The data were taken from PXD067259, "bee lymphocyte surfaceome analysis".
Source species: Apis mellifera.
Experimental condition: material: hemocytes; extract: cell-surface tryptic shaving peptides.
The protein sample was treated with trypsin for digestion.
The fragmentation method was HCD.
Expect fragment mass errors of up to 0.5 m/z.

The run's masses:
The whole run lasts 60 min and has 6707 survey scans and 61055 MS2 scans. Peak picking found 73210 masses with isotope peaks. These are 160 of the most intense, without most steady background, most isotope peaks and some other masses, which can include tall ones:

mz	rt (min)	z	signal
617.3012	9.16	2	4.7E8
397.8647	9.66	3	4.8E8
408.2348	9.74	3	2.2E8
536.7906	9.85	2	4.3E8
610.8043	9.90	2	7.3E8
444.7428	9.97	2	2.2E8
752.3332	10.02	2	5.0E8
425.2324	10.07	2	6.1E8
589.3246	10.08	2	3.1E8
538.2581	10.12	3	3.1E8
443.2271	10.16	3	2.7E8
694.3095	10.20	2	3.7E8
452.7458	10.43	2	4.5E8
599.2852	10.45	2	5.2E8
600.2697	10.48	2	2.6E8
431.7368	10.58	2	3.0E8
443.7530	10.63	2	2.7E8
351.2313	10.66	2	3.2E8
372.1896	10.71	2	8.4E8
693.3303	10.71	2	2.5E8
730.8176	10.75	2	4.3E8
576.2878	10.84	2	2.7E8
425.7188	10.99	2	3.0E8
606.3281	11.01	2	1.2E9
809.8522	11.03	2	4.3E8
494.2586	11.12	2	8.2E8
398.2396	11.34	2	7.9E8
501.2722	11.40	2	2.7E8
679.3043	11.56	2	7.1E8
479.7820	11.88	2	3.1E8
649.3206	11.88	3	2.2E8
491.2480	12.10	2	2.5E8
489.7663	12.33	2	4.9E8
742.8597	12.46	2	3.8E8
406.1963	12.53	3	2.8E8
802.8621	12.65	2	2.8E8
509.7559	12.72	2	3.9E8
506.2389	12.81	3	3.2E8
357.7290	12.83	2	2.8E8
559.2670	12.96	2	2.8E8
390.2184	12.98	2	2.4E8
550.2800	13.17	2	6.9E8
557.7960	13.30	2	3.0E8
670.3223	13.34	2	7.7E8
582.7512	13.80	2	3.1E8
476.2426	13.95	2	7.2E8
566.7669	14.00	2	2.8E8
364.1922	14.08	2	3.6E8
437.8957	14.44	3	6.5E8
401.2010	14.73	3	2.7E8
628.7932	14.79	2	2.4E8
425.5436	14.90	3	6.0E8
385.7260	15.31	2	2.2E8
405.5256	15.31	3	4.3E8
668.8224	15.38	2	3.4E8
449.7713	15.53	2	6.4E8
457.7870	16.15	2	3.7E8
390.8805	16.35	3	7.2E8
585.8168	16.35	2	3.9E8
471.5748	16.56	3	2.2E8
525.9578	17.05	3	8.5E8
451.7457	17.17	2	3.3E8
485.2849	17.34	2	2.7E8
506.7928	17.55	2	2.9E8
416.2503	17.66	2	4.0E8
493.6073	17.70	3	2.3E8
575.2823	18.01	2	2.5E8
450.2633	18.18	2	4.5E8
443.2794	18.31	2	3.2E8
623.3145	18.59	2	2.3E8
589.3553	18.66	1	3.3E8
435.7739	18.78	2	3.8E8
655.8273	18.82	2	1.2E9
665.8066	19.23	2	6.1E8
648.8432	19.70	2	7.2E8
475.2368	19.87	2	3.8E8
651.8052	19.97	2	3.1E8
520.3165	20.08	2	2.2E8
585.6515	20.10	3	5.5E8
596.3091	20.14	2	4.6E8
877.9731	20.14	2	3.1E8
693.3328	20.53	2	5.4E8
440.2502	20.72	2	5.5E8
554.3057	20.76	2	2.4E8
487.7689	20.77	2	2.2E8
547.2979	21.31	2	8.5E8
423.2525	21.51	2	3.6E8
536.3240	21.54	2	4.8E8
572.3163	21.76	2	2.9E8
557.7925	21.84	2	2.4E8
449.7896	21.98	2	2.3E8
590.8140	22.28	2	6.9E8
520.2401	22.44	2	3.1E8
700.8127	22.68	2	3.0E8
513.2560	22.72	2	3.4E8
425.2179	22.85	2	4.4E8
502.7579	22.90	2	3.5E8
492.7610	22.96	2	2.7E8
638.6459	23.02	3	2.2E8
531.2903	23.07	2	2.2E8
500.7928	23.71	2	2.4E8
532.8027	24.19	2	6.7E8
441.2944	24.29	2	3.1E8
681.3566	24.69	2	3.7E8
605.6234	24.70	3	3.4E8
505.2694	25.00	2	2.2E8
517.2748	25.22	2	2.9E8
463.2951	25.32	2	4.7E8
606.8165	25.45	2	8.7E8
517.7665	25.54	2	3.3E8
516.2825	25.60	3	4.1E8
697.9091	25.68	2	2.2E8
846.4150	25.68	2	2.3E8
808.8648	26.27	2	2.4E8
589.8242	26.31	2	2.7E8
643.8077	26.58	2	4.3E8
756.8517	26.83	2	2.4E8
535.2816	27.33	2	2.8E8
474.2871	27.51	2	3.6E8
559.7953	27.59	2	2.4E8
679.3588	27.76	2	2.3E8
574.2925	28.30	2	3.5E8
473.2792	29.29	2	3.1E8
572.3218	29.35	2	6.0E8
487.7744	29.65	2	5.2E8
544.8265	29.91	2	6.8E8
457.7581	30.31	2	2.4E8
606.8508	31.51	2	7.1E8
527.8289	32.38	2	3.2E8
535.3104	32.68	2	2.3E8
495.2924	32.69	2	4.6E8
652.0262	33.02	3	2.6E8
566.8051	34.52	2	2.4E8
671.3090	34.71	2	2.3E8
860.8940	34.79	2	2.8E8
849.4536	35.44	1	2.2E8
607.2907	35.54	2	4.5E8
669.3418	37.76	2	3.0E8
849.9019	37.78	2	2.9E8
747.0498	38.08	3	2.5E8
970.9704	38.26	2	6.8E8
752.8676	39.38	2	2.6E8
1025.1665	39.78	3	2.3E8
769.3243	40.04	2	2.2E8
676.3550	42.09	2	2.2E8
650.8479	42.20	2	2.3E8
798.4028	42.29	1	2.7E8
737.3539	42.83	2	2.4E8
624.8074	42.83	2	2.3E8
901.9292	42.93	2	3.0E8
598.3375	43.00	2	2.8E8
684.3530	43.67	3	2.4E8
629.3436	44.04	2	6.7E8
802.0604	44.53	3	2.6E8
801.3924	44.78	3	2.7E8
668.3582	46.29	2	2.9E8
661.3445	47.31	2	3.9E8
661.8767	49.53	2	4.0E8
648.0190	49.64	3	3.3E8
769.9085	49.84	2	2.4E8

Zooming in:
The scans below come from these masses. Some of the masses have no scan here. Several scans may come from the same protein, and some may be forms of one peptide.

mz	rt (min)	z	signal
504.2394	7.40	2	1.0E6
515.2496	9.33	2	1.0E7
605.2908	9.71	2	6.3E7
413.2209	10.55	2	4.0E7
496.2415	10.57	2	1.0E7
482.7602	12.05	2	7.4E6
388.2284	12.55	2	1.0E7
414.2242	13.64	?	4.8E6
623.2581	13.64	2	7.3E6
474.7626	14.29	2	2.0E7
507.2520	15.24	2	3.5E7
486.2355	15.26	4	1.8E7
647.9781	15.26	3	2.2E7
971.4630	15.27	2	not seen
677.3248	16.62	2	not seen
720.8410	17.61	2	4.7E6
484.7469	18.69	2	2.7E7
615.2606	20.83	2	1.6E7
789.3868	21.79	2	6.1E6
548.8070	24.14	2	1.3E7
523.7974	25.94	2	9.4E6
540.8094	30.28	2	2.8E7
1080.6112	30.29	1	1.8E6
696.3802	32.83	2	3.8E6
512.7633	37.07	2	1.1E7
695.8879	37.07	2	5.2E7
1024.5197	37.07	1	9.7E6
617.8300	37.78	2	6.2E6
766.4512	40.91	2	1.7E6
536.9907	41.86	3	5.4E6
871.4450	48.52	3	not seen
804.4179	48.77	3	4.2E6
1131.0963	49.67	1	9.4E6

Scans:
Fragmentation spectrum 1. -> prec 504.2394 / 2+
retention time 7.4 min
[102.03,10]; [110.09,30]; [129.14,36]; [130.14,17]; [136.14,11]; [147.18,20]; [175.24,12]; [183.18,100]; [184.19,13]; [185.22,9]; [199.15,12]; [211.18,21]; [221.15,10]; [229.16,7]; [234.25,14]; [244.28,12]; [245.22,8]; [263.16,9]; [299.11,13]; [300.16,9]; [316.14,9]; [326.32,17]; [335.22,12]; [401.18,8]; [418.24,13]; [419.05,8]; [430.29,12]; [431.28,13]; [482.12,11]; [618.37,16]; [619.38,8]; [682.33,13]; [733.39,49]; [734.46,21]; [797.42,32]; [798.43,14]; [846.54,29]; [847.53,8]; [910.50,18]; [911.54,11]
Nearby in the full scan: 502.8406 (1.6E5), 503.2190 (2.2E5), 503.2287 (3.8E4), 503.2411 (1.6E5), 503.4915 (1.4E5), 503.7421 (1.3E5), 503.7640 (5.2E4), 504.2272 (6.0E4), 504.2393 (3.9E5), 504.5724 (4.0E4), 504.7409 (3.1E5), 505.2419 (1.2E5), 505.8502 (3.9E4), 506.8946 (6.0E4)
Assigned peaks: 129.14 y1-H2O+, 147.18 y1+, 183.18 a2+, 211.18 b2+, 234.25 y2+, 326.32 b3+, 335.22 y3+, 682.33 y6+, 797.42 y7+, 798.43 y7+ isotope, 910.50 y8+, 911.54 y8+ isotope
Match: PLDAEM[+15.9949]TSK (very high)

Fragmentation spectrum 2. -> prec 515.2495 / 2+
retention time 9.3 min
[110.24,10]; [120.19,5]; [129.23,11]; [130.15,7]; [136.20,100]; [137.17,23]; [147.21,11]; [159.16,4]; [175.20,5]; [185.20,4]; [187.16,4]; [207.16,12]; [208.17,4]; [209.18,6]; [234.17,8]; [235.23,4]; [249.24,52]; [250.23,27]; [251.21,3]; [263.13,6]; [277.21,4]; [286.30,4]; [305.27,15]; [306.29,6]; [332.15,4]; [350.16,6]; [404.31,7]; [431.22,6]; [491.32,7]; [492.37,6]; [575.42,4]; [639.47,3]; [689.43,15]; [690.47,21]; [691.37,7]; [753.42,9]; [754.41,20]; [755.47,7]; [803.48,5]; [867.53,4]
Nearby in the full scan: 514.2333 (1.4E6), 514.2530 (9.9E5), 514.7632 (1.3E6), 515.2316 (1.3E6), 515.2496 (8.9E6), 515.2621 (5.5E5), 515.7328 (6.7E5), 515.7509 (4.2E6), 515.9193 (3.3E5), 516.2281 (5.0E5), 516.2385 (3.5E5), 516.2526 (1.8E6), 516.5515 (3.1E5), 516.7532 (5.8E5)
Assigned peaks: 129.23 y1-H2O+, 147.21 y1+, 234.17 y2+, 249.24 a2+, 277.21 b2+, 305.27 y3+, 404.31 y4+, 491.32 y5+, 753.42 y7+
Match: YIDM[+15.9949]SVASK (very high)

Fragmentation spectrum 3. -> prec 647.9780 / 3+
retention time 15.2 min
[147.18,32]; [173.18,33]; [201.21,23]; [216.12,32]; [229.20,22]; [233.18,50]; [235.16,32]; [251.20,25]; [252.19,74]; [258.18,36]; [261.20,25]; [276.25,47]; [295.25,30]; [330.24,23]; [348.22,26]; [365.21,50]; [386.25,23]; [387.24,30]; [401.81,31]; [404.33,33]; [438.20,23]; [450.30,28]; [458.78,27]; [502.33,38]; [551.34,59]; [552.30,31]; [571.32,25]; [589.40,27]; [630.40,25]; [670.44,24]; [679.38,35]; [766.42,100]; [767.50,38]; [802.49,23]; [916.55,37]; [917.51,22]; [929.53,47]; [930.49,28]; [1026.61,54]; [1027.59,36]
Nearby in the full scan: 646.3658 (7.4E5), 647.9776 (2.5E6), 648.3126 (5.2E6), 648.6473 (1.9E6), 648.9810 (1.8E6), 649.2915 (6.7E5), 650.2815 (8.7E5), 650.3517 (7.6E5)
Assigned peaks: 147.18 y1+, 235.16 b2-NH3+, 252.19 b2+, 276.25 y2+, 295.25 b5++, 348.22 b3-NH3+, 365.21 b3+, 386.25 y3-H2O+, 387.24 y3-NH3+, 401.81 b7++, 404.33 y3+, 458.78 b8++, 502.33 b4+, 551.34 y4+, 589.40 b5+, 670.44 b6-H2O+, 679.38 y5+, 766.42 y6+, 767.50 y6+ isotope, 802.49 b7+, 916.55 b8+, 917.51 b8+ isotope, 929.53 y7+, 930.49 y7+ isotope, 1026.61 y8+, 1027.59 y8+ isotope
Match: NHLHSVNNPYSQFQEK (very high)

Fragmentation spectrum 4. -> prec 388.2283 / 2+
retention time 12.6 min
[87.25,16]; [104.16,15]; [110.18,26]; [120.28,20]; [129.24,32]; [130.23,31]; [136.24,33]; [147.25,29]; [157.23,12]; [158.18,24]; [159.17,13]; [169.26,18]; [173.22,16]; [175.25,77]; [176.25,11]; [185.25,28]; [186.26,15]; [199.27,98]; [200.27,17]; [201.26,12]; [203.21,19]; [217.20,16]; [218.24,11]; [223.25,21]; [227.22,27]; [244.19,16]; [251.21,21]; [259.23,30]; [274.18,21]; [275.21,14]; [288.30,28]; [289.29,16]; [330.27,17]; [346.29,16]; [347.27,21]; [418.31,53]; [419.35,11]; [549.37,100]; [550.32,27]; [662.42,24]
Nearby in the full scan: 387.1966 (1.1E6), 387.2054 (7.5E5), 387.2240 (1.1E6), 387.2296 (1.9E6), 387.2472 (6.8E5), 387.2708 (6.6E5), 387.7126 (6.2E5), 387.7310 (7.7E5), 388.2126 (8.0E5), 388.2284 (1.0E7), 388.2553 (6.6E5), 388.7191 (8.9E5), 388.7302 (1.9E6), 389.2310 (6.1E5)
Assigned peaks: 104.16 M immonium, 157.23 y1-H2O+, 158.18 y1-NH3+, 175.25 y1+, 199.27 a2+, 227.22 b2+, 259.23 y2-NH3+, 330.27 a3+ or y3-NH3+, 347.27 y3+, 418.31 y4+, 419.35 y4+ isotope, 549.37 y5+, 550.32 y5+ isotope, 662.42 y6+
Match: LLMAATR (high)

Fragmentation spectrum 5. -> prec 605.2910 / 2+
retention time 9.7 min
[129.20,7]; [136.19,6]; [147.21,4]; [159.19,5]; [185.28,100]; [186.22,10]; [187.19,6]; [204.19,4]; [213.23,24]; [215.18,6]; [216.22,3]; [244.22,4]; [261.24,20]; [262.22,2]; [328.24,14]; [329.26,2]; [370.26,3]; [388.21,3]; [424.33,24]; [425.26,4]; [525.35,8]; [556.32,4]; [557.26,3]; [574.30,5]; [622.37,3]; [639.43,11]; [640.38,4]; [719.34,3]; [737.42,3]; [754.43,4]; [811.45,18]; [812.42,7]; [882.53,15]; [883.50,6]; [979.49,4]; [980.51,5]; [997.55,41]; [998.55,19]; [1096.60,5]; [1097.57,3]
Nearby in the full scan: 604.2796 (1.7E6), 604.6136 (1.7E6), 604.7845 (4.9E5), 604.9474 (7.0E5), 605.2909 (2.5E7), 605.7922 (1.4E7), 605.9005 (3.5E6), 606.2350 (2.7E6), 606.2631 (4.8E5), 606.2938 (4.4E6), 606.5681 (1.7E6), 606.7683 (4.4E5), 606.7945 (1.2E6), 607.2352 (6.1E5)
Assigned peaks: 129.20 y1-H2O+, 136.19 Y immonium, 147.21 y1+, 185.28 a2+, 204.19 y2+, 213.23 b2+, 244.22 y3-NH3+, 261.24 y3+, 328.24 b3+, 424.33 y4+, 425.26 y4+ isotope, 525.35 y5+, 622.37 y6-NH3+, 639.43 y6+, 640.38 y6+ isotope, 737.42 y7-NH3+, 754.43 y7+, 811.45 y8+, 812.42 y8+ isotope, 882.53 y9+, 883.50 y9+ isotope, 979.49 y10-H2O+, 980.51 y10-NH3+, 997.55 y10+, 998.55 y10+ isotope, 1096.60 y11+, 1097.57 y11+ isotope
Match: LVDAGDNTYGGK (very high)

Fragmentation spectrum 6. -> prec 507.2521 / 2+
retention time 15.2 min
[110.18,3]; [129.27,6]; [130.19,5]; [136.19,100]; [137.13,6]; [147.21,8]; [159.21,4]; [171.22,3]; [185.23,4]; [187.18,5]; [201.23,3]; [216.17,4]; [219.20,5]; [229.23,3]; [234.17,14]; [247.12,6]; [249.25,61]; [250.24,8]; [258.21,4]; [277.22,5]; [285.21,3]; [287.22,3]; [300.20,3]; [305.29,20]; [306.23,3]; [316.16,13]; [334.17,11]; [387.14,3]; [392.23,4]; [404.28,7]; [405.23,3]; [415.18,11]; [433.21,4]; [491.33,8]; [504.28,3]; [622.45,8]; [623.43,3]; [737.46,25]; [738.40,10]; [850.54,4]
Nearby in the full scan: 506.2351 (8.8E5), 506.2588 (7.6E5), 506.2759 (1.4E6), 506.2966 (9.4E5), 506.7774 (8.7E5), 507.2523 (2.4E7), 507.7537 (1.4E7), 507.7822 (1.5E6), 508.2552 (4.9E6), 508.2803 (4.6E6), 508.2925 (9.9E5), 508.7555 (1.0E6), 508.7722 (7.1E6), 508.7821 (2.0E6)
Against scan 2, the neutral mass is about 15.99 Da lighter. Recurring here: that scan's b2+, y1+, y2+, y3+, y4+ and y5+. Shifted by that mass: scan 2's y7+ to 737.46.
Assigned peaks: 129.27 y1-H2O+, 147.21 y1+, 216.17 y2-H2O+, 234.17 y2+, 249.25 a2+, 277.22 b2+, 287.22 y3-H2O+, 305.29 y3+, 392.23 b3+, 404.28 y4+, 491.33 y5+, 622.45 y6+, 623.43 y6+ isotope, 737.46 y7+, 738.40 y7+ isotope, 850.54 y8+
Match: YIDMSVASK (very high)

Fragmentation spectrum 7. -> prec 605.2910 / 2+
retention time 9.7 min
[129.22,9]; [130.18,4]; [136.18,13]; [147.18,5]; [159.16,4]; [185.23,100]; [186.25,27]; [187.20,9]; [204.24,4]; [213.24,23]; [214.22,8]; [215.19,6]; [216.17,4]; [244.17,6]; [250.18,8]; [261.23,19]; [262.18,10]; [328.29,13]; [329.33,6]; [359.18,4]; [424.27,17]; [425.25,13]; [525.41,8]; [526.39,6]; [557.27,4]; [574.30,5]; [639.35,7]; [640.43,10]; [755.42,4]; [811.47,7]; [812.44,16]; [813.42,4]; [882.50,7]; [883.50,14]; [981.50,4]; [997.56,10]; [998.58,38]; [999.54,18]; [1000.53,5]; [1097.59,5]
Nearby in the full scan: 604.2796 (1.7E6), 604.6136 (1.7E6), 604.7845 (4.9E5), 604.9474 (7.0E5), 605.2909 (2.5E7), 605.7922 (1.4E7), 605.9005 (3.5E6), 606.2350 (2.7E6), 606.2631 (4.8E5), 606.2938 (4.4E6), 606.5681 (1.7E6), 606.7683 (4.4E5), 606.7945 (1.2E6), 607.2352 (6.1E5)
Same precursor as scan 5 and at about the same time. Recurring here: scan 5's y2+, y3+, y4+, y5+, y6+, y8+, y9+ and y10+.
Assigned peaks: 129.22 y1-H2O+, 136.18 Y immonium, 147.18 y1+, 185.23 a2+, 204.24 y2+, 213.24 b2+, 244.17 y3-NH3+, 261.23 y3+, 328.29 b3+, 424.27 y4+, 525.41 y5+, 639.35 y6+, 811.47 y8+, 882.50 y9+, 997.56 y10+
Match: LVDAGDNTYGGK (very high)

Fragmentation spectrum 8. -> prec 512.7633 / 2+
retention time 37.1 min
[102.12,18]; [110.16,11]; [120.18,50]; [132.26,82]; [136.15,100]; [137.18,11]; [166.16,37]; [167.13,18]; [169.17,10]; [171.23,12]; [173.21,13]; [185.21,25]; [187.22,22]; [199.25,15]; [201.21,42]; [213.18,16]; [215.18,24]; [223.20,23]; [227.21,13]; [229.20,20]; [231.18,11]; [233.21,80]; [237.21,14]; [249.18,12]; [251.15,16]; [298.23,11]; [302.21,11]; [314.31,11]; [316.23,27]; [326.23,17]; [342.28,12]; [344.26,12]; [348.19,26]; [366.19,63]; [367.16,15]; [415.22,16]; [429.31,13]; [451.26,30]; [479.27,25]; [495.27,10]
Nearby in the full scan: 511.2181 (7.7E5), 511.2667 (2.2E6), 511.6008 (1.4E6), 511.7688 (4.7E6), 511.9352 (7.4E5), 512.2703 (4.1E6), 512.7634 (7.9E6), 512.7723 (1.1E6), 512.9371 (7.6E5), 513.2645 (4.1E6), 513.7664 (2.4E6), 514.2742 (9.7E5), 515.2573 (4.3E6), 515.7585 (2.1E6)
Assigned peaks: 132.26 y1+, 215.18 y2-H2O+, 223.20 a2+, 233.21 y2+, 251.15 b2+, 344.26 y3-H2O+, 348.19 b3-H2O+, 366.19 b3+, 367.16 b3+ isotope, 415.22 y4-H2O+, 479.27 b4+
Match: YSDIIAETL (very high)

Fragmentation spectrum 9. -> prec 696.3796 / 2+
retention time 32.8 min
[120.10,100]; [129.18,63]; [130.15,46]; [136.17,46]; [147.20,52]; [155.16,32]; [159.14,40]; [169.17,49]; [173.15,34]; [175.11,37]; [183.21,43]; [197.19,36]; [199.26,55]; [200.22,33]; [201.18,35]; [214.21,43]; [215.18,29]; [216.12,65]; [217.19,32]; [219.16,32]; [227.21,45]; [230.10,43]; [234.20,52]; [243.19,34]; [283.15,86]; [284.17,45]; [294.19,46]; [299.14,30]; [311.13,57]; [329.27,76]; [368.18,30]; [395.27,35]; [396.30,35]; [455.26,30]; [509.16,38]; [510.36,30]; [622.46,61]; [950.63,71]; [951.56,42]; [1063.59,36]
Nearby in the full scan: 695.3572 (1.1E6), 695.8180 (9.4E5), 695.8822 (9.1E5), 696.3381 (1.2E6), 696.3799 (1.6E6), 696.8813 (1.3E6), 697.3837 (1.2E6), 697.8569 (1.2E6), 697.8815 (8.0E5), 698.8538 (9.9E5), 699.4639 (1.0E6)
Assigned peaks: 120.10 F immonium, 129.18 y1-H2O+, 147.20 y1+, 173.15 a2+, 183.21 b2-H2O+, 201.18 b2+, 294.19 y2+, 329.27 b3+, 395.27 y3+, 622.46 y5+, 950.63 y8+, 951.56 y8+ isotope, 1063.59 y9+
Match: LSQIN[+0.9840]NVINTFK (low); LSQINN[+0.9840]VINTFK (low)

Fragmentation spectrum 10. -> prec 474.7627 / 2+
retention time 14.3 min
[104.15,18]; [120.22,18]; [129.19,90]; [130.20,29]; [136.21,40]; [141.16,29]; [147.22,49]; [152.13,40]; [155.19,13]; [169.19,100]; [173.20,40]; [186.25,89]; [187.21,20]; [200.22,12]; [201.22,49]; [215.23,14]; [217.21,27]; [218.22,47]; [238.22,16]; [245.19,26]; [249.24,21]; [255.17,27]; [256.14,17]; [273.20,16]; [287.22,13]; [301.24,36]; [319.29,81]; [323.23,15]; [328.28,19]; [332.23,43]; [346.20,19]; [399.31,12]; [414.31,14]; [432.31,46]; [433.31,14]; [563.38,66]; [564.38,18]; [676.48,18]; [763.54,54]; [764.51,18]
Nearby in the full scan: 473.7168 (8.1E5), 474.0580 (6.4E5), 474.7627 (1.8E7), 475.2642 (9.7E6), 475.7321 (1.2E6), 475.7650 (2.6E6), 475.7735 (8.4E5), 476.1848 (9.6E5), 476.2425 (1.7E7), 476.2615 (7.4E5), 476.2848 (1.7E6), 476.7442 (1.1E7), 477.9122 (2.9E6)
Assigned peaks: 104.15 M immonium, 129.19 y1-H2O+, 147.22 y1+, 169.19 b2-NH3+, 186.25 b2+, 200.22 y2-H2O+, 201.22 y2-NH3+, 218.22 y2+, 245.19 a3+, 255.17 b3-H2O+, 273.20 b3+, 319.29 y3+, 414.31 y4-H2O+, 432.31 y4+, 433.31 y4+ isotope, 563.38 y5+, 564.38 y5+ isotope, 676.48 y6+, 763.54 y7+, 764.51 y7+ isotope
Match: GQSIMLTAK (very high)

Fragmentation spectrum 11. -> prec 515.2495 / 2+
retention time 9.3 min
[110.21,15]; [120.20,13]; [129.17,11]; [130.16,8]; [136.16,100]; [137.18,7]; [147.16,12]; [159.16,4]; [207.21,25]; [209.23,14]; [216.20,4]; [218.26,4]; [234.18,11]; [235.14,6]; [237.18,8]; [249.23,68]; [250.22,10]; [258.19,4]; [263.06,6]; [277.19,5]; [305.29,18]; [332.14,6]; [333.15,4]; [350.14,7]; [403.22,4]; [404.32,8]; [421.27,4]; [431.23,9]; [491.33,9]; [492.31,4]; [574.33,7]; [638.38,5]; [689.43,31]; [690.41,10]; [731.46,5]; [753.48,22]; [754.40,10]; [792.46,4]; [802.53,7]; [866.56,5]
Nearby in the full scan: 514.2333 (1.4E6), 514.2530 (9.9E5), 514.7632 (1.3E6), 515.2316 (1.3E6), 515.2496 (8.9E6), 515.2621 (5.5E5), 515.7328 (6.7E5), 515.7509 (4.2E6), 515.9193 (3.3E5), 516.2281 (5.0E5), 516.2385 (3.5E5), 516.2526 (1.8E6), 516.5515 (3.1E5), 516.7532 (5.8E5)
Same precursor as scan 2 and at about the same time. Recurring here: that scan's b2+, y1+, y2+, y3+, y4+, y5+ and y7+.
Assigned peaks: 129.17 y1-H2O+, 147.16 y1+, 216.20 y2-H2O+, 234.18 y2+, 237.18 y5-H2O++, 249.23 a2+, 277.19 b2+, 305.29 y3+, 404.32 y4+, 491.33 y5+, 492.31 y5+ isotope, 638.38 y6+, 753.48 y7+, 754.40 y7+ isotope, 866.56 y8+
Match: YIDM[+15.9949]SVASK (very high)

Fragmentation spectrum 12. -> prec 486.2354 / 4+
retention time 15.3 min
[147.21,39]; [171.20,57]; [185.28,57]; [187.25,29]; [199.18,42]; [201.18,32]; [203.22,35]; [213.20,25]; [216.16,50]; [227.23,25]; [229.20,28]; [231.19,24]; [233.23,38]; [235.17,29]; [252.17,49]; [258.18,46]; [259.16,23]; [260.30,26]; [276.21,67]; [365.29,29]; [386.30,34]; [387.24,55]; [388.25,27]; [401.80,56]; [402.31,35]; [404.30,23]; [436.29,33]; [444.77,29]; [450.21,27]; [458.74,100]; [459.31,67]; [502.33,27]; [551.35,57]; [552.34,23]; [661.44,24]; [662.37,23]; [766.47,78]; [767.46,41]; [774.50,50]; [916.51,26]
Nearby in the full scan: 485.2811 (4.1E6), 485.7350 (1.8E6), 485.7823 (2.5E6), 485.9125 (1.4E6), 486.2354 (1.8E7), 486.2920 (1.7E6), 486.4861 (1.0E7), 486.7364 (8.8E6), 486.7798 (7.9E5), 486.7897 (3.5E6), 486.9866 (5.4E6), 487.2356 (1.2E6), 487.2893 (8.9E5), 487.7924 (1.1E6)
Same neutral mass as scan 3, at another charge and at about the same time. Recurring here: scan 3's b7++, b8+, b8++, y1+, y2+, y3+, y4+ and y6+.
Assigned peaks: 147.21 y1+, 235.17 b2-NH3+, 252.17 b2+, 276.21 y2+, 365.29 b3+, 401.80 b7++, 404.30 y3+, 458.74 b8++, 502.33 b4+, 551.35 y4+, 552.34 y4+ isotope, 661.44 y5-H2O+, 766.47 y6+, 767.46 y6+ isotope, 916.51 b8+
Match: NHLHSVNNPYSQFQEK (very high)

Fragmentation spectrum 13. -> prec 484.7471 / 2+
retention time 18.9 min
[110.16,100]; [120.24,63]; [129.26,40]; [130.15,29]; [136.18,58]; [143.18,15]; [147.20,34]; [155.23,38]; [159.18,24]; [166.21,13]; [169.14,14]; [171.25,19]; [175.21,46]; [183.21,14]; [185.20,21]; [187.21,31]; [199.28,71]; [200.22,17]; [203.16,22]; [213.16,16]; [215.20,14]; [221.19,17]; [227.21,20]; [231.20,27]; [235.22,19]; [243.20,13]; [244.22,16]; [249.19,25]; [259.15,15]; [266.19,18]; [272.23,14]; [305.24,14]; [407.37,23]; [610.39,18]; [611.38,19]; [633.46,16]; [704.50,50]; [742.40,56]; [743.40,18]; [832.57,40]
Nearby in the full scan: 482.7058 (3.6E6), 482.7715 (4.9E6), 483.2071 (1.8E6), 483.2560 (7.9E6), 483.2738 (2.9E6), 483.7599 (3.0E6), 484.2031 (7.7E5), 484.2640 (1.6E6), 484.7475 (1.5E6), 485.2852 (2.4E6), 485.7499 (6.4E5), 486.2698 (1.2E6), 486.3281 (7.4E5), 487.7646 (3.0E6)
Assigned peaks: no assignments
Match: no confident match

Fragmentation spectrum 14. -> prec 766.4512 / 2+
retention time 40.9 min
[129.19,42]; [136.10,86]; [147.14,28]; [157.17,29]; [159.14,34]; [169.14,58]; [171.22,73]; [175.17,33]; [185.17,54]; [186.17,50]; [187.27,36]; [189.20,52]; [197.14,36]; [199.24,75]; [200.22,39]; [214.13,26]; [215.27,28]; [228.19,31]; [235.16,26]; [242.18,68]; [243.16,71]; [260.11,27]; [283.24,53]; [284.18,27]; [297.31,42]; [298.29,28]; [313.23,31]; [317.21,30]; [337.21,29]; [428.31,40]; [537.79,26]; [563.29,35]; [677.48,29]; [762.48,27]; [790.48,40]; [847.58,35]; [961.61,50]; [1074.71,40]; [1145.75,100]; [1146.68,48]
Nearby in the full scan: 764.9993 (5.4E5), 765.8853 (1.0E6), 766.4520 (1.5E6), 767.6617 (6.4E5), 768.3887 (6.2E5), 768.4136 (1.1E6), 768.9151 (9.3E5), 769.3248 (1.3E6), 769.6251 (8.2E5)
Assigned peaks: 157.17 a2+, 171.22 y2-H2O+, 185.17 b2+, 189.20 y2+, 298.29 b3+, 537.79 b11++, 563.29 b5+, 677.48 b6+, 762.48 a7+, 790.48 b7+, 847.58 b8+, 1074.71 b11+, 1145.75 b12+, 1146.68 b12+ isotope
Match: LALQHNIGLGGAVVVA (very high)

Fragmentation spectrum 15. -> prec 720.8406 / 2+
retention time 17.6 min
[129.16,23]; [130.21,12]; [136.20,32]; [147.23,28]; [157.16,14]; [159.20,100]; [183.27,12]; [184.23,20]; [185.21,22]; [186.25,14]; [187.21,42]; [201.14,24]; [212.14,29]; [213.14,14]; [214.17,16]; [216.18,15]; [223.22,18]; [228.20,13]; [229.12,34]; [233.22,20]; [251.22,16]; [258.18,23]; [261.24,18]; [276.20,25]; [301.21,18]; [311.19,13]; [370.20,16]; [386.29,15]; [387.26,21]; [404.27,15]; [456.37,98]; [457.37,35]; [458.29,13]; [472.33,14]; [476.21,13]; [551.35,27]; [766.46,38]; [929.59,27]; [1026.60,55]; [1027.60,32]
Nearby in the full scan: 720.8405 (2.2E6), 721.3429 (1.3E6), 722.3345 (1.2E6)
Relative to scan 3, the neutral mass is about 501.25 Da lighter. Recurring here: scan 3's y1+, y2+, y3+, y4+, y6+, y7+ and y8+. Shifted by that mass: scan 3's b7+ to 301.21 (b3+ here).
Assigned peaks: 129.16 y1-H2O+, 136.20 Y immonium, 147.23 y1+, 159.20 a2+, 187.21 b2+, 258.18 y2-H2O+, 276.20 y2+, 301.21 b3+, 386.29 y3-H2O+, 387.26 a4+ or y3-NH3+, 404.27 y3+, 456.37 y7-H2O++, 551.35 y4+, 766.46 y6+, 929.59 y7+, 1026.60 y8+, 1027.60 y8+ isotope
Match: SVNNPYSQFQEK (very high)

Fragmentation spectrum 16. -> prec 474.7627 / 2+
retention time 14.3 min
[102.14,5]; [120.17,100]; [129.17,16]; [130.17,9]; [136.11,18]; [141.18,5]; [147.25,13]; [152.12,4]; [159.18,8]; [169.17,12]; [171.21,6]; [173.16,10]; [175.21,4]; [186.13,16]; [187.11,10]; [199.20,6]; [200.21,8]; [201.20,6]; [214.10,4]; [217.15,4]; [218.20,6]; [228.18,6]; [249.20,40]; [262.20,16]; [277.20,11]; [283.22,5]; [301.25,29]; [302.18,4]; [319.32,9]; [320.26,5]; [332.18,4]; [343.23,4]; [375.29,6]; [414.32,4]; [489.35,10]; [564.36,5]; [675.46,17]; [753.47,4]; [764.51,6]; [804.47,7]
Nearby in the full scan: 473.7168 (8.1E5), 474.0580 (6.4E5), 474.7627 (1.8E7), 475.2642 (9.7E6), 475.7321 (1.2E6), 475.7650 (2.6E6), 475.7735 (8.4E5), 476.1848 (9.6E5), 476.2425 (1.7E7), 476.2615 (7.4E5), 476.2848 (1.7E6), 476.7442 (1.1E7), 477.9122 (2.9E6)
Same precursor as scan 10 and at about the same time. Shared peaks include that scan's b2+, y1+, y2+ and y3+.
Assigned peaks: 129.17 y1-H2O+, 147.25 y1+, 169.17 b2-NH3+, 186.13 b2+, 200.21 y2-H2O+, 218.20 y2+, 301.25 y3-H2O+, 319.32 y3+, 414.32 y4-H2O+, 489.35 a5+
Match: GQSIMLTAK (very high)

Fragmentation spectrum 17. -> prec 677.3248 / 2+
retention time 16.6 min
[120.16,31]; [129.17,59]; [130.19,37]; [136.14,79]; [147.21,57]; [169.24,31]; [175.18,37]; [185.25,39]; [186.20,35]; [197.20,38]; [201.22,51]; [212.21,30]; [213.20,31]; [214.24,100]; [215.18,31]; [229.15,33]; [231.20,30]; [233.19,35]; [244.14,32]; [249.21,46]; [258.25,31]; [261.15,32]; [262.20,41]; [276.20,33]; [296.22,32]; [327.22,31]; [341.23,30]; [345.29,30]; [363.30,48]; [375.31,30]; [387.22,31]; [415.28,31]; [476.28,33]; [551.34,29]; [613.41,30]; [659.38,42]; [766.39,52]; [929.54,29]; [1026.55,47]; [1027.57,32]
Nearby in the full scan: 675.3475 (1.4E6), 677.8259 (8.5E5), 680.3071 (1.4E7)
Compared with scan 15, this peptide measures about 87.03 Da lighter. Recurring here: that scan's y1+, y2+, y4+, y6+, y7+ and y8+. Shifted by that mass: that scan's b3+ to 214.24 (b2+ here).
Assigned peaks: 120.16 F immonium, 129.17 y1-H2O+, 136.14 Y immonium, 147.21 y1+, 214.24 b2+, 276.20 y2+, 551.34 y4+, 766.39 y6+, 929.54 y7+, 1026.55 y8+, 1027.57 y8+ isotope
Match: VNNPYSQFQEK (very high)

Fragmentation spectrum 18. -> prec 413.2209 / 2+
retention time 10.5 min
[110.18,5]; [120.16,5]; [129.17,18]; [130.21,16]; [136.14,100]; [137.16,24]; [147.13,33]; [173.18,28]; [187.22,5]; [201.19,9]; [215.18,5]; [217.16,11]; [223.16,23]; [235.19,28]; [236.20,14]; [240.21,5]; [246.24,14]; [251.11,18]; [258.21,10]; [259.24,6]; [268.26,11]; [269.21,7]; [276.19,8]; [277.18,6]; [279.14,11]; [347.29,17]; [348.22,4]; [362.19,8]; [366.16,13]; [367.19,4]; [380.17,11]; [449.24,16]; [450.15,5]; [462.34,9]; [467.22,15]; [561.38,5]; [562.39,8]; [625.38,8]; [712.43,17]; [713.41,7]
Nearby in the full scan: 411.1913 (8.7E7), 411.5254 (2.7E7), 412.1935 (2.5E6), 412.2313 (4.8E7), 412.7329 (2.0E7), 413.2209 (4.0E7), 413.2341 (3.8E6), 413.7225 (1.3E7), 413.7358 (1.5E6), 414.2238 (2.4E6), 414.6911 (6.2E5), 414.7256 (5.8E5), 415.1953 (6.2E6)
Assigned peaks: 129.17 y1-H2O+, 136.14 Y immonium, 147.13 y1+, 173.18 a2+, 201.19 b2+, 246.24 y2+, 347.29 y3+, 462.34 y4+, 562.39 b5-H2O+, 625.38 y5+, 712.43 y6+, 713.41 y6+ isotope
Match: ISYDTVK (very high)

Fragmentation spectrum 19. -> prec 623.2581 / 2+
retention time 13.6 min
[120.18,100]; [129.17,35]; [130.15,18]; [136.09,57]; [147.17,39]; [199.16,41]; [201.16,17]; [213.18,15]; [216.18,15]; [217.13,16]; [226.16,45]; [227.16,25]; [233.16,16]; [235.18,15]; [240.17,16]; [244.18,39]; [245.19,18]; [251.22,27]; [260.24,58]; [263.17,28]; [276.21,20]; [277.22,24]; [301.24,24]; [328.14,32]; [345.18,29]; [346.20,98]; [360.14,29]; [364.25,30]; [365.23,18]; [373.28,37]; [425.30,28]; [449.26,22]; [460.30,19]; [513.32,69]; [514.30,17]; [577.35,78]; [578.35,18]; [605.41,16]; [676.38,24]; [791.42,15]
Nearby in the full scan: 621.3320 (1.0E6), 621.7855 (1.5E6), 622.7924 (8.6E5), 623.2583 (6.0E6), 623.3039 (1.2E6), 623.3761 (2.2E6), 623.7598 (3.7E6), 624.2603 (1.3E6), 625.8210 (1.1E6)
Assigned peaks: 120.18 F immonium, 129.17 y1-H2O+, 136.09 Y immonium, 147.17 y1+, 201.16 y2-NH3+, 216.18 a2+, 226.16 b2-H2O+, 244.18 b2+, 373.28 b3-H2O+, 577.35 y5+, 578.35 y5+ isotope
Match: ENFDYPDM[+15.9949]AK (high)

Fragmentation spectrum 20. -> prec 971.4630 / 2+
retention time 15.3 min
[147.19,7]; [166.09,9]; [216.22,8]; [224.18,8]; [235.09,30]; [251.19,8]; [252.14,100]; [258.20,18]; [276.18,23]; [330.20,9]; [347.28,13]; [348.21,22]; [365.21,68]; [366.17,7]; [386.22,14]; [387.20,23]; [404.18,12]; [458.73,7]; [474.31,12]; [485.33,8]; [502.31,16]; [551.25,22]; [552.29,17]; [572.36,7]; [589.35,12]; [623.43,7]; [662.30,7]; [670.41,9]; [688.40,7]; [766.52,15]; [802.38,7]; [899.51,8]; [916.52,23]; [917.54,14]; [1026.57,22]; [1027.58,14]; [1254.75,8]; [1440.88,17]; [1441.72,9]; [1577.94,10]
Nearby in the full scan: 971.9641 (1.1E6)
The same neutral mass as scan 3, in a different charge state and at about the same time. The peaks in common include scan 3's b8+, b8++, y1+, y2+, y3+, y4+, y6+ and y8+.
Assigned peaks: 147.19 y1+, 224.18 a2+, 235.09 b2-NH3+, 252.14 b2+, 258.20 y2-H2O+, 276.18 y2+, 347.28 b3-H2O+, 348.21 b3-NH3+, 365.21 b3+, 366.17 b3+ isotope, 386.22 y3-H2O+, 387.20 y3-NH3+, 404.18 y3+, 458.73 b8++, 474.31 a4+, 485.33 b4-NH3+, 502.31 b4+, 551.25 y4+, 572.36 b5-NH3+, 589.35 b5+, 623.43 b11-H2O++, 662.30 y5-NH3+, 670.41 b6-H2O+, 688.40 b6+, 766.52 y6+, 802.38 b7+, 899.51 b8-NH3+, 916.52 b8+, 917.54 b8+ isotope, 1026.57 y8+, 1027.58 y8+ isotope, 1254.75 y10+, 1440.88 y12+, 1441.72 y12+ isotope, 1577.94 y13+
Match: NHLHSVNNPYSQFQEK (very high)

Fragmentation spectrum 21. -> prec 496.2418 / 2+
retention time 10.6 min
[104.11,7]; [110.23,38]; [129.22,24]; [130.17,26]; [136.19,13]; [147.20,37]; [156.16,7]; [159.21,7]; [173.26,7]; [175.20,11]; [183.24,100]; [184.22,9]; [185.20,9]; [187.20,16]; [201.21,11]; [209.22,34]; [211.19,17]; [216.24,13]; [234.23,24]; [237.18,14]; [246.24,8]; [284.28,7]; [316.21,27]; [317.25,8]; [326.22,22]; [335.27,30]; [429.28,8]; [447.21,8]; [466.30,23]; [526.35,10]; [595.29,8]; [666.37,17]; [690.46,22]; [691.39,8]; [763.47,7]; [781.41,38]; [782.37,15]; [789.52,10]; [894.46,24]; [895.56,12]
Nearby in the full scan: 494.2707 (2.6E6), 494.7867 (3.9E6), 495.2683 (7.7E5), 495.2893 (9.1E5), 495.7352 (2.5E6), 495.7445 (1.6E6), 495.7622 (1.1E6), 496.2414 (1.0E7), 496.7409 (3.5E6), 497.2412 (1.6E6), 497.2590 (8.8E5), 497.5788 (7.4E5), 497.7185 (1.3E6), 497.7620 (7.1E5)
Against scan 1, this peptide measures about 16.00 Da lighter. Recurring here: scan 1's b2+, b3+, y1+, y2+ and y3+. Shifted by that mass: that scan's y6+ to 666.37, y7+ to 781.41, y8+ to 894.46.
Assigned peaks: 104.11 M immonium, 129.22 y1-H2O+, 130.17 y1-NH3+, 147.20 y1+, 183.24 a2+, 211.19 b2+, 216.24 y2-H2O+, 234.23 y2+, 326.22 b3+, 335.27 y3+, 466.30 y4+, 526.35 b5+, 595.29 y5+, 666.37 y6+, 763.47 y7-H2O+, 781.41 y7+, 782.37 y7+ isotope, 894.46 y8+, 895.56 y8+ isotope
Match: PLDAEMTSK (very high)

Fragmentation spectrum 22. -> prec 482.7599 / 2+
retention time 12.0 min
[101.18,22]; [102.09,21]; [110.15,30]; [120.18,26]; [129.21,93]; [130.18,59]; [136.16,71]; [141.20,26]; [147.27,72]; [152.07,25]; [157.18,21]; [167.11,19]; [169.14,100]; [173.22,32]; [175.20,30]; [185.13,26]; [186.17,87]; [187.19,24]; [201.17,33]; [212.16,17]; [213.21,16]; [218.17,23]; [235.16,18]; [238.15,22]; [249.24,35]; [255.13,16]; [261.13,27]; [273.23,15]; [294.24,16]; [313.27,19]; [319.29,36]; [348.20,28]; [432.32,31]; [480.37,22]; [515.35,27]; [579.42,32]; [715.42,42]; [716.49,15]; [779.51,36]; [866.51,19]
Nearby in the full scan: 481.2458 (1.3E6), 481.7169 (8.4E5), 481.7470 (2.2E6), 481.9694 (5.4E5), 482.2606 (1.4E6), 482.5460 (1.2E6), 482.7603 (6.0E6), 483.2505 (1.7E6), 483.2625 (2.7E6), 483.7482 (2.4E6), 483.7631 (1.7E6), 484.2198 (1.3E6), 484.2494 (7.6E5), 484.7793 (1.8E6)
Compared with scan 10, the neutral mass is about 15.99 Da heavier. Recurring here: scan 10's b2+, b3+, y1+, y2+, y3+ and y4+. Shifted by that mass: scan 10's y5+ to 579.42, y7+ to 779.51.
Assigned peaks: 129.21 y1-H2O+, 147.27 y1+, 169.14 b2-NH3+, 186.17 b2+, 201.17 y2-NH3+, 218.17 y2+, 255.13 b3-H2O+, 273.23 b3+, 319.29 y3+, 432.32 y4+, 515.35 b5-H2O+, 579.42 y5+, 779.51 y7+
Match: GQSIM[+15.9949]LTAK (very high)

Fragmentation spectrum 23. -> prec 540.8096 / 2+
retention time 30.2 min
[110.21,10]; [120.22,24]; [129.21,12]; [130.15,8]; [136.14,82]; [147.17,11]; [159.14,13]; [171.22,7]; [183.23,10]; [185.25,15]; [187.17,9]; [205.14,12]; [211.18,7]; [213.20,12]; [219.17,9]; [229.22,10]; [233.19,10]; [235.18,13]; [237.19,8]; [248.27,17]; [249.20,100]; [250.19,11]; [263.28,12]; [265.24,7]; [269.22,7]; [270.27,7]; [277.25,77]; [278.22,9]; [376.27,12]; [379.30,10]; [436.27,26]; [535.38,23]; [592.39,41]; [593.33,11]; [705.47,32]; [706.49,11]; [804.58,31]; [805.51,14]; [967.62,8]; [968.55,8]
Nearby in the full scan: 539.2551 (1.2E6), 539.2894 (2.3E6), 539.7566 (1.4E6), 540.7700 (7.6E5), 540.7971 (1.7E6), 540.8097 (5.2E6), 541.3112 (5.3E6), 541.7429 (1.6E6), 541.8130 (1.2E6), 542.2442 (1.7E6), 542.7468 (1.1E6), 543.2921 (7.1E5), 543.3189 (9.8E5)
Assigned peaks: 129.21 y1-H2O+, 136.14 Y immonium, 147.17 y1+, 248.27 y2+, 249.20 a2+, 277.25 b2+, 376.27 b3+, 379.30 y3+, 436.27 y4+, 535.38 y5+, 592.39 y6+, 593.33 y6+ isotope, 705.47 y7+, 706.49 y7+ isotope, 804.58 y8+, 805.51 y8+ isotope, 967.62 y9+
Match: IYVIGVGMTK (very high)

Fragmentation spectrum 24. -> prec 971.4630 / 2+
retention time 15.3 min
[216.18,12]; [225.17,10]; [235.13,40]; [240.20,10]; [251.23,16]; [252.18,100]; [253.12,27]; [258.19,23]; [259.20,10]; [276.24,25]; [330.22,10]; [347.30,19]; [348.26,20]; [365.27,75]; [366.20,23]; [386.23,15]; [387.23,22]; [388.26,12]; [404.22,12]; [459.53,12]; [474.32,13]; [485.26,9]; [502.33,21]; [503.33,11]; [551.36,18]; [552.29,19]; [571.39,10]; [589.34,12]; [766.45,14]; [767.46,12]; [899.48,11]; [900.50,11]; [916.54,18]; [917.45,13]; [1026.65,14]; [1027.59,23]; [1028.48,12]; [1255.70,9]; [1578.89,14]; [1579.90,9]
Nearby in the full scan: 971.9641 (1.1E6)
The same precursor as scan 20 and at about the same time. The peaks in common include scan 20's b4+, b5+, b8+, y2+, y3+, y4+, y6+ and y8+.
Assigned peaks: 235.13 b2-NH3+, 252.18 b2+, 258.19 y2-H2O+, 276.24 y2+, 347.30 b3-H2O+, 348.26 b3-NH3+, 365.27 b3+, 366.20 b3+ isotope, 386.23 y3-H2O+, 387.23 y3-NH3+, 404.22 y3+, 474.32 a4+, 485.26 b4-NH3+, 502.33 b4+, 551.36 y4+, 571.39 b5-H2O+, 589.34 b5+, 766.45 y6+, 899.48 b8-NH3+, 916.54 b8+, 917.45 b8+ isotope, 1026.65 y8+
Match: NHLHSVNNPYSQFQEK (very high)

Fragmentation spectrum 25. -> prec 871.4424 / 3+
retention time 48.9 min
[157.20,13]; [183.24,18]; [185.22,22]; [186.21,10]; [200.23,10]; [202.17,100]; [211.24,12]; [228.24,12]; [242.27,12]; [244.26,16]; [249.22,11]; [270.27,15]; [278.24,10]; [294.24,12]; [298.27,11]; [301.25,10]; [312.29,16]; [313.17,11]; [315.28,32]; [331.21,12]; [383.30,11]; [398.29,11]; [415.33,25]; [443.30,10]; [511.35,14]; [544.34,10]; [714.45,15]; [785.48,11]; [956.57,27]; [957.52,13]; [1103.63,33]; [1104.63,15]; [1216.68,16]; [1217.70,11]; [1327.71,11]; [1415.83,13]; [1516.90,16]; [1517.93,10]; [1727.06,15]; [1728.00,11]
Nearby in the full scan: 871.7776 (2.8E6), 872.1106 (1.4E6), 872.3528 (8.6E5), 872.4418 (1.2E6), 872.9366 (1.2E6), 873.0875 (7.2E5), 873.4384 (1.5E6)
Assigned peaks: 185.22 b2-NH3+, 202.17 b2+, 278.24 y2+, 298.27 b3-NH3+, 315.28 b3+, 398.29 y3-NH3+, 415.33 y3+, 443.30 b5+, 544.34 y4+, 714.45 y6+, 785.48 y7+, 956.57 y9+, 957.52 y9+ isotope, 1103.63 y10+, 1104.63 y10+ isotope, 1216.68 y11+, 1217.70 y11+ isotope, 1327.71 y12-NH3+, 1415.83 y13+, 1516.90 y14+, 1517.93 y14+ isotope, 1727.06 y16+, 1728.00 y16+ isotope
Match: SNIAGINESPITAQLFGNAGLEHMK (very high)

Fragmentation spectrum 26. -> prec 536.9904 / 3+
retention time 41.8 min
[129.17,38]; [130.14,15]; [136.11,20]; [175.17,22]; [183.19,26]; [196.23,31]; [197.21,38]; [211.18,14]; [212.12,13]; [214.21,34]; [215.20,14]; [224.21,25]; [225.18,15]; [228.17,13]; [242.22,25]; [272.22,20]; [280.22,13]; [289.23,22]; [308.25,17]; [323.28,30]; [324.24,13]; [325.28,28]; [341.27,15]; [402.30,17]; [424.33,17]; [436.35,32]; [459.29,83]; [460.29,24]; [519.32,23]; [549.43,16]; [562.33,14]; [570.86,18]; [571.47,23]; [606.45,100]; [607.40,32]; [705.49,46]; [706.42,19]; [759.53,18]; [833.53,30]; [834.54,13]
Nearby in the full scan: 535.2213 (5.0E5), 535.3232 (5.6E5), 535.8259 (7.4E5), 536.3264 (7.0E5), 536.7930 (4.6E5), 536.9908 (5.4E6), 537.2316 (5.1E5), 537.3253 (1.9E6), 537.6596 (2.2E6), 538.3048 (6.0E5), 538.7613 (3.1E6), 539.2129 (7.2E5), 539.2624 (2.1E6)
Assigned peaks: 175.17 y1+, 214.21 a2+ or y2-H2O+, 224.21 b2-H2O+, 242.22 b2+, 272.22 y3-NH3+, 289.23 y3+, 323.28 b3-H2O+, 341.27 b3+, 402.30 y4+, 459.29 y5+, 460.29 y5+ isotope, 549.43 b5-NH3+, 570.86 y11++, 606.45 y6+, 607.40 y6+ isotope, 705.49 y7+, 706.42 y7+ isotope, 833.53 y8+, 834.54 y8+ isotope
Match: QLVKPPIQVFGIGGR (very high)

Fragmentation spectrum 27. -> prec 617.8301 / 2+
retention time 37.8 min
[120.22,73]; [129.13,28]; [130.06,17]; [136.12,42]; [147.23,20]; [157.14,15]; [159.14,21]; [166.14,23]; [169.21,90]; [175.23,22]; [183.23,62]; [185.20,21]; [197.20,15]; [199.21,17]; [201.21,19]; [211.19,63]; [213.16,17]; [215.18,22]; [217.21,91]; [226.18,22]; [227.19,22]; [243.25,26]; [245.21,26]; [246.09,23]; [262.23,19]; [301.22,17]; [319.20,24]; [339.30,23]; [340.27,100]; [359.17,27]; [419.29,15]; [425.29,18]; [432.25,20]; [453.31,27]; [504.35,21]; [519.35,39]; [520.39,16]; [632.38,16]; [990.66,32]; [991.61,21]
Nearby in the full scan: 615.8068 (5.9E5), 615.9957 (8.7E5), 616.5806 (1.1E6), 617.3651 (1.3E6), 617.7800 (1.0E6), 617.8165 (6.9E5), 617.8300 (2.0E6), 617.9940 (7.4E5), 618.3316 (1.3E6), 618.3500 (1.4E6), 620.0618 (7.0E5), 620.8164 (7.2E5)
Assigned peaks: 129.13 y1-H2O+, 147.23 y1+, 217.21 a2+, 227.19 b2-H2O+, 245.21 b2+, 262.23 y2+, 301.22 y3-H2O+, 319.20 y3+, 359.17 b4+, 432.25 y4+, 519.35 y5+, 520.39 y5+ isotope, 632.38 y6+, 990.66 y10+, 991.61 y10+ isotope
Match: IMGGMIISIGDK (very high)

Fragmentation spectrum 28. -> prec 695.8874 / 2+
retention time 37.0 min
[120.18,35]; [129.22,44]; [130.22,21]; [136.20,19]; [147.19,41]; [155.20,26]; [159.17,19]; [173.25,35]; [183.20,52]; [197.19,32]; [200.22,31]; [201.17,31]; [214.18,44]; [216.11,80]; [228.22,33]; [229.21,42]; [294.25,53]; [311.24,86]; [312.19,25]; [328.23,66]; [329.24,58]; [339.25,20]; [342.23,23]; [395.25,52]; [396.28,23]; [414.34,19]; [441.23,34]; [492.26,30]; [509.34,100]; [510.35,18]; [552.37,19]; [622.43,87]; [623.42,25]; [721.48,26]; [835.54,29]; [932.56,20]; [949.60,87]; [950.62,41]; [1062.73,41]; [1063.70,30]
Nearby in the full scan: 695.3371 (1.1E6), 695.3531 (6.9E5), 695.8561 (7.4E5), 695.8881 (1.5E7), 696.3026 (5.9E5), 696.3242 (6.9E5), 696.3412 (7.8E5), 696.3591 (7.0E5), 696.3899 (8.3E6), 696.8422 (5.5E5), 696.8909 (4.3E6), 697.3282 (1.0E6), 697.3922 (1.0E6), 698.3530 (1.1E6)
Assigned peaks: 120.18 F immonium, 129.22 y1-H2O+, 147.19 y1+, 173.25 a2+, 183.20 b2-H2O+, 294.25 y2+, 311.24 b3-H2O+, 395.25 y3+, 414.34 a4+, 509.34 y4+, 510.35 y4+ isotope, 622.43 y5+, 623.42 y5+ isotope, 721.48 y6+, 835.54 y7+, 932.56 y8-NH3+, 949.60 y8+, 950.62 y8+ isotope, 1062.73 y9+, 1063.70 y9+ isotope
Match: LSQINNVINTFK (very high)

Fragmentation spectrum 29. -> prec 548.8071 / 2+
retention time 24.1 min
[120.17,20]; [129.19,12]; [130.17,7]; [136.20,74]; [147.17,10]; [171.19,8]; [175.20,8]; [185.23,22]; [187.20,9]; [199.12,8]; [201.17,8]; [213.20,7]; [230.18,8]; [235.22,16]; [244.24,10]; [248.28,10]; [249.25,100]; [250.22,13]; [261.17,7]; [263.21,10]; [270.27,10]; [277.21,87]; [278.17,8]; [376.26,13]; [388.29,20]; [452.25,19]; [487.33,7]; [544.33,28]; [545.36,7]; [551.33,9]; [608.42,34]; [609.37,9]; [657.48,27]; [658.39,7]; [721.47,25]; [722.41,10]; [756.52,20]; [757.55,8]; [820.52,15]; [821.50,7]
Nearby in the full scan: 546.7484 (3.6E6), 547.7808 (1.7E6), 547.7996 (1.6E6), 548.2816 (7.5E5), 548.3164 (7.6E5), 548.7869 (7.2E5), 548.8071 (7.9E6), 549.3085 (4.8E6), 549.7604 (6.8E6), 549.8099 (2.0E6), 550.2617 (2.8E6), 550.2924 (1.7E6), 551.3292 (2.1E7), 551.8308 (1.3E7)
Against scan 23, the neutral mass is about 15.99 Da heavier. Recurring here: that scan's b2+, b3+, y1+ and y2+. Moved by the same mass: that scan's y4+ to 452.25, y5+ to 551.33, y6+ to 608.42, y7+ to 721.47, y8+ to 820.52.
Assigned peaks: 129.19 y1-H2O+, 136.20 Y immonium, 147.17 y1+, 230.18 y2-H2O+, 248.28 y2+, 249.25 a2+, 277.21 b2+, 376.26 b3+, 452.25 y4+, 551.33 y5+, 608.42 y6+, 609.37 y6+ isotope, 721.47 y7+, 722.41 y7+ isotope, 820.52 y8+
Match: IYVIGVGM[+15.9949]TK (very high)

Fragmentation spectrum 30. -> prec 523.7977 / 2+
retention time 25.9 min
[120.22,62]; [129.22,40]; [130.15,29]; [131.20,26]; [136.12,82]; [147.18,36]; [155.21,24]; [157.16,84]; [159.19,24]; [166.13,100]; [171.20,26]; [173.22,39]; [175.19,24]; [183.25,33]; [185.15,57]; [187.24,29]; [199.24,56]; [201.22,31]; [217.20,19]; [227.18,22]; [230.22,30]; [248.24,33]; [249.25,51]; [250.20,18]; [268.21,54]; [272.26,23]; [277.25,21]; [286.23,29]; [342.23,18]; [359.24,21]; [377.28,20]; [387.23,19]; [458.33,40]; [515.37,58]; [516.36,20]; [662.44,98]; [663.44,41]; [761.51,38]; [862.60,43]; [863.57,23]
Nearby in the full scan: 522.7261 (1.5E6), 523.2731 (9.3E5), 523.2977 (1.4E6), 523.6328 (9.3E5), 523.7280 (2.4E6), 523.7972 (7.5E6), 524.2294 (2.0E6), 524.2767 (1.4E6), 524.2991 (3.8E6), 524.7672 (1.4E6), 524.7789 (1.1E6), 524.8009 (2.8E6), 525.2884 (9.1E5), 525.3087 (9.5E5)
Assigned peaks: 120.22 F immonium, 129.22 y1-H2O+, 147.18 y1+, 157.16 a2+, 185.15 b2+, 248.24 y2+, 268.21 b3-H2O+, 286.23 b3+, 458.33 y4+, 515.37 y5+, 516.36 y5+ isotope, 662.44 y6+, 663.44 y6+ isotope, 761.51 y7+, 862.60 y8+, 863.57 y8+ isotope
Match: SPTVFGPLTK (very high)

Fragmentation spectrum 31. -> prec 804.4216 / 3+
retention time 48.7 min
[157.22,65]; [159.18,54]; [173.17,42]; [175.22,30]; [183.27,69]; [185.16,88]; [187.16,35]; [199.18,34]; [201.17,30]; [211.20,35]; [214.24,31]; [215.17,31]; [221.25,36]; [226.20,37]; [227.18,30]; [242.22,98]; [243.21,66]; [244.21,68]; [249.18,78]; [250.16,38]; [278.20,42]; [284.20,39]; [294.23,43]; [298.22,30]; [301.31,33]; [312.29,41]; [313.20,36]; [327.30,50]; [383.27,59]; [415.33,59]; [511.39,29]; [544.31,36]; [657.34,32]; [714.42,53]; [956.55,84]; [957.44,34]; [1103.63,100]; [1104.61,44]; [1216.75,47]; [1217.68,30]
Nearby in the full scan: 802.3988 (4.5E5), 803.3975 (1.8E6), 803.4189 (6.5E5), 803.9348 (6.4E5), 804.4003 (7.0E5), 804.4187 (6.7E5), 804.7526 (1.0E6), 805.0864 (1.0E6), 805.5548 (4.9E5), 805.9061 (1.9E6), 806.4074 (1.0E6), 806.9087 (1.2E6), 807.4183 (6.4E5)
Compared with scan 25, this peptide measures about 201.06 Da lighter. Shared peaks include scan 25's y2+, y3+, y4+, y6+, y9+, y10+ and y11+. Moved by the same mass: scan 25's b5+ to 242.22 (b3+ here).
Assigned peaks: 157.22 a2+, 185.16 b2+, 214.24 a3+, 242.22 b3+, 278.20 y2+, 415.33 y3+, 544.31 y4+, 657.34 y5+, 714.42 y6+, 956.55 y9+, 957.44 y9+ isotope, 1103.63 y10+, 1104.61 y10+ isotope, 1216.75 y11+, 1217.68 y11+ isotope
Match: IAGINESPITAQLFGNAGLEHMK (high)

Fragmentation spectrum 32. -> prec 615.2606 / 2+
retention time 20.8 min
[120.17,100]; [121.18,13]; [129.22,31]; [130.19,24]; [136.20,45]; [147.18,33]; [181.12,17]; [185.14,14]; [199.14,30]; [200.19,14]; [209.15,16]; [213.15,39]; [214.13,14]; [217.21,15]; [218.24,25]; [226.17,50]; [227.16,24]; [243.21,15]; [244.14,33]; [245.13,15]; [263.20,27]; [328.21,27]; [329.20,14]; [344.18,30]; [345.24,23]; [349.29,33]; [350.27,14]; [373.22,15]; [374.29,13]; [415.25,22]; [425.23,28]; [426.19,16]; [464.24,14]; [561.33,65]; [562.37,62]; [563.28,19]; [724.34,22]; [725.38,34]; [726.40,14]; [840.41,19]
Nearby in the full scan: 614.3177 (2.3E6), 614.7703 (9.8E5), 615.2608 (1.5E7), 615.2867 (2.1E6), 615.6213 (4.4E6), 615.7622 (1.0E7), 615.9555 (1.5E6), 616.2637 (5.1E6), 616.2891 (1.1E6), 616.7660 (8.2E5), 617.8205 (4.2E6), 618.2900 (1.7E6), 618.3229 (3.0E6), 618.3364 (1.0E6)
Against scan 19, this peptide measures about 16.00 Da lighter. The peaks in common include scan 19's b2+ and y1+. Moved by the same mass: scan 19's y5+ to 561.33.
Assigned peaks: 120.17 F immonium, 129.22 y1-H2O+, 136.20 Y immonium, 147.18 y1+, 218.24 y2+, 226.17 b2-H2O+, 244.14 b2+, 349.29 y3+, 373.22 b3-H2O+, 464.24 y4+, 561.33 y5+, 724.34 y6+
Match: ENFDYPDMAK (very high)

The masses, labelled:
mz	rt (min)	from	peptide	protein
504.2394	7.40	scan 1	PLDAEM[+15.9949]TSK	Oligomycin sensitivity conferral protein (A0A7M7R5W9)
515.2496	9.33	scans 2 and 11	YIDM[+15.9949]SVASK	Oligomycin sensitivity conferral protein (A0A7M7R5W9)
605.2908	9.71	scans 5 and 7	LVDAGDNTYGGK	Sterol carrier protein 2 (A0A7M7H2V0)
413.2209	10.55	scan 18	ISYDTVK	Sterol carrier protein 2 (A0A7M7H2V0)
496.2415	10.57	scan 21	PLDAEMTSK	Oligomycin sensitivity conferral protein (A0A7M7R5W9)
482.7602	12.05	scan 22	GQSIM[+15.9949]LTAK	Oligomycin sensitivity conferral protein (A0A7M7R5W9)
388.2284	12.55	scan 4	LLMAATR	Oligomycin sensitivity conferral protein (A0A7M7R5W9)
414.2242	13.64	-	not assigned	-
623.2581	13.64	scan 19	ENFDYPDM[+15.9949]AK	Sterol carrier protein 2 (A0A7M7H2V0)
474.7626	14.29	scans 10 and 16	GQSIMLTAK	Oligomycin sensitivity conferral protein (A0A7M7R5W9)
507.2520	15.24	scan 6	YIDMSVASK	Oligomycin sensitivity conferral protein (A0A7M7R5W9)
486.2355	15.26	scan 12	NHLHSVNNPYSQFQEK	Sterol carrier protein 2 (A0A7M7H2V0)
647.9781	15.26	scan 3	NHLHSVNNPYSQFQEK	Sterol carrier protein 2 (A0A7M7H2V0)
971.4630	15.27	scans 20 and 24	NHLHSVNNPYSQFQEK	Sterol carrier protein 2 (A0A7M7H2V0)
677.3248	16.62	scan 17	VNNPYSQFQEK	Sterol carrier protein 2 (A0A7M7H2V0)
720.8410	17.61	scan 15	SVNNPYSQFQEK	Sterol carrier protein 2 (A0A7M7H2V0)
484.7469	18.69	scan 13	not assigned	-
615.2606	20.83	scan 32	ENFDYPDMAK	Sterol carrier protein 2 (A0A7M7H2V0)
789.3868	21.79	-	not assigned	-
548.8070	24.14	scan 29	IYVIGVGM[+15.9949]TK	Sterol carrier protein 2 (A0A7M7H2V0)
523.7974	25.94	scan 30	SPTVFGPLTK	Sterol carrier protein 2 (A0A7M7H2V0)
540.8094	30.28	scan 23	IYVIGVGMTK	Sterol carrier protein 2 (A0A7M7H2V0)
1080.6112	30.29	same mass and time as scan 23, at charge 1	IYVIGVGMTK	Sterol carrier protein 2 (A0A7M7H2V0)
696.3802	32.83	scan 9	LSQIN[+0.9840]NVINTFK (site uncertain)	Oligomycin sensitivity conferral protein (A0A7M7R5W9)
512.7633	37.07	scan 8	YSDIIAETL	Oligomycin sensitivity conferral protein (A0A7M7R5W9)
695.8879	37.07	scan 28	LSQINNVINTFK	Oligomycin sensitivity conferral protein (A0A7M7R5W9)
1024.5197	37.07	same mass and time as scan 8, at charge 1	YSDIIAETL	Oligomycin sensitivity conferral protein (A0A7M7R5W9)
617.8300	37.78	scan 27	IMGGMIISIGDK	Oligomycin sensitivity conferral protein (A0A7M7R5W9)
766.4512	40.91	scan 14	LALQHNIGLGGAVVVA	Sterol carrier protein 2 (A0A7M7H2V0)
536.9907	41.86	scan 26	QLVKPPIQVFGIGGR	Oligomycin sensitivity conferral protein (A0A7M7R5W9)
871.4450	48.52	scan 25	SNIAGINESPITAQLFGNAGLEHMK	Sterol carrier protein 2 (A0A7M7H2V0)
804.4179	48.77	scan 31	IAGINESPITAQLFGNAGLEHMK	Sterol carrier protein 2 (A0A7M7H2V0)
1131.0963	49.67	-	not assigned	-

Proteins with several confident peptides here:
- Scans 1, 2, 4, 6, 8, 9, 10, 11, 16, 21, 22, 26, 27 and 28: 8 peptides of Oligomycin sensitivity conferral protein (409236, A0A7M7R5W9). These scans cover residues 19-33, 112-130, 142-150, 162-170, 175-195 and 199-207 of its 207 residues.
- Scans 3, 5, 7, 12, 14, 15, 17, 18, 19, 20, 23, 24, 25, 29, 30, 31 and 32: 11 peptides of Sterol carrier protein 2 (408904, A0A7M7H2V0). These scans cover residues 7-16, 24-33, 45-51, 140-164, 180-195, 204-213, 322-333 and 378-393 of its 539 residues.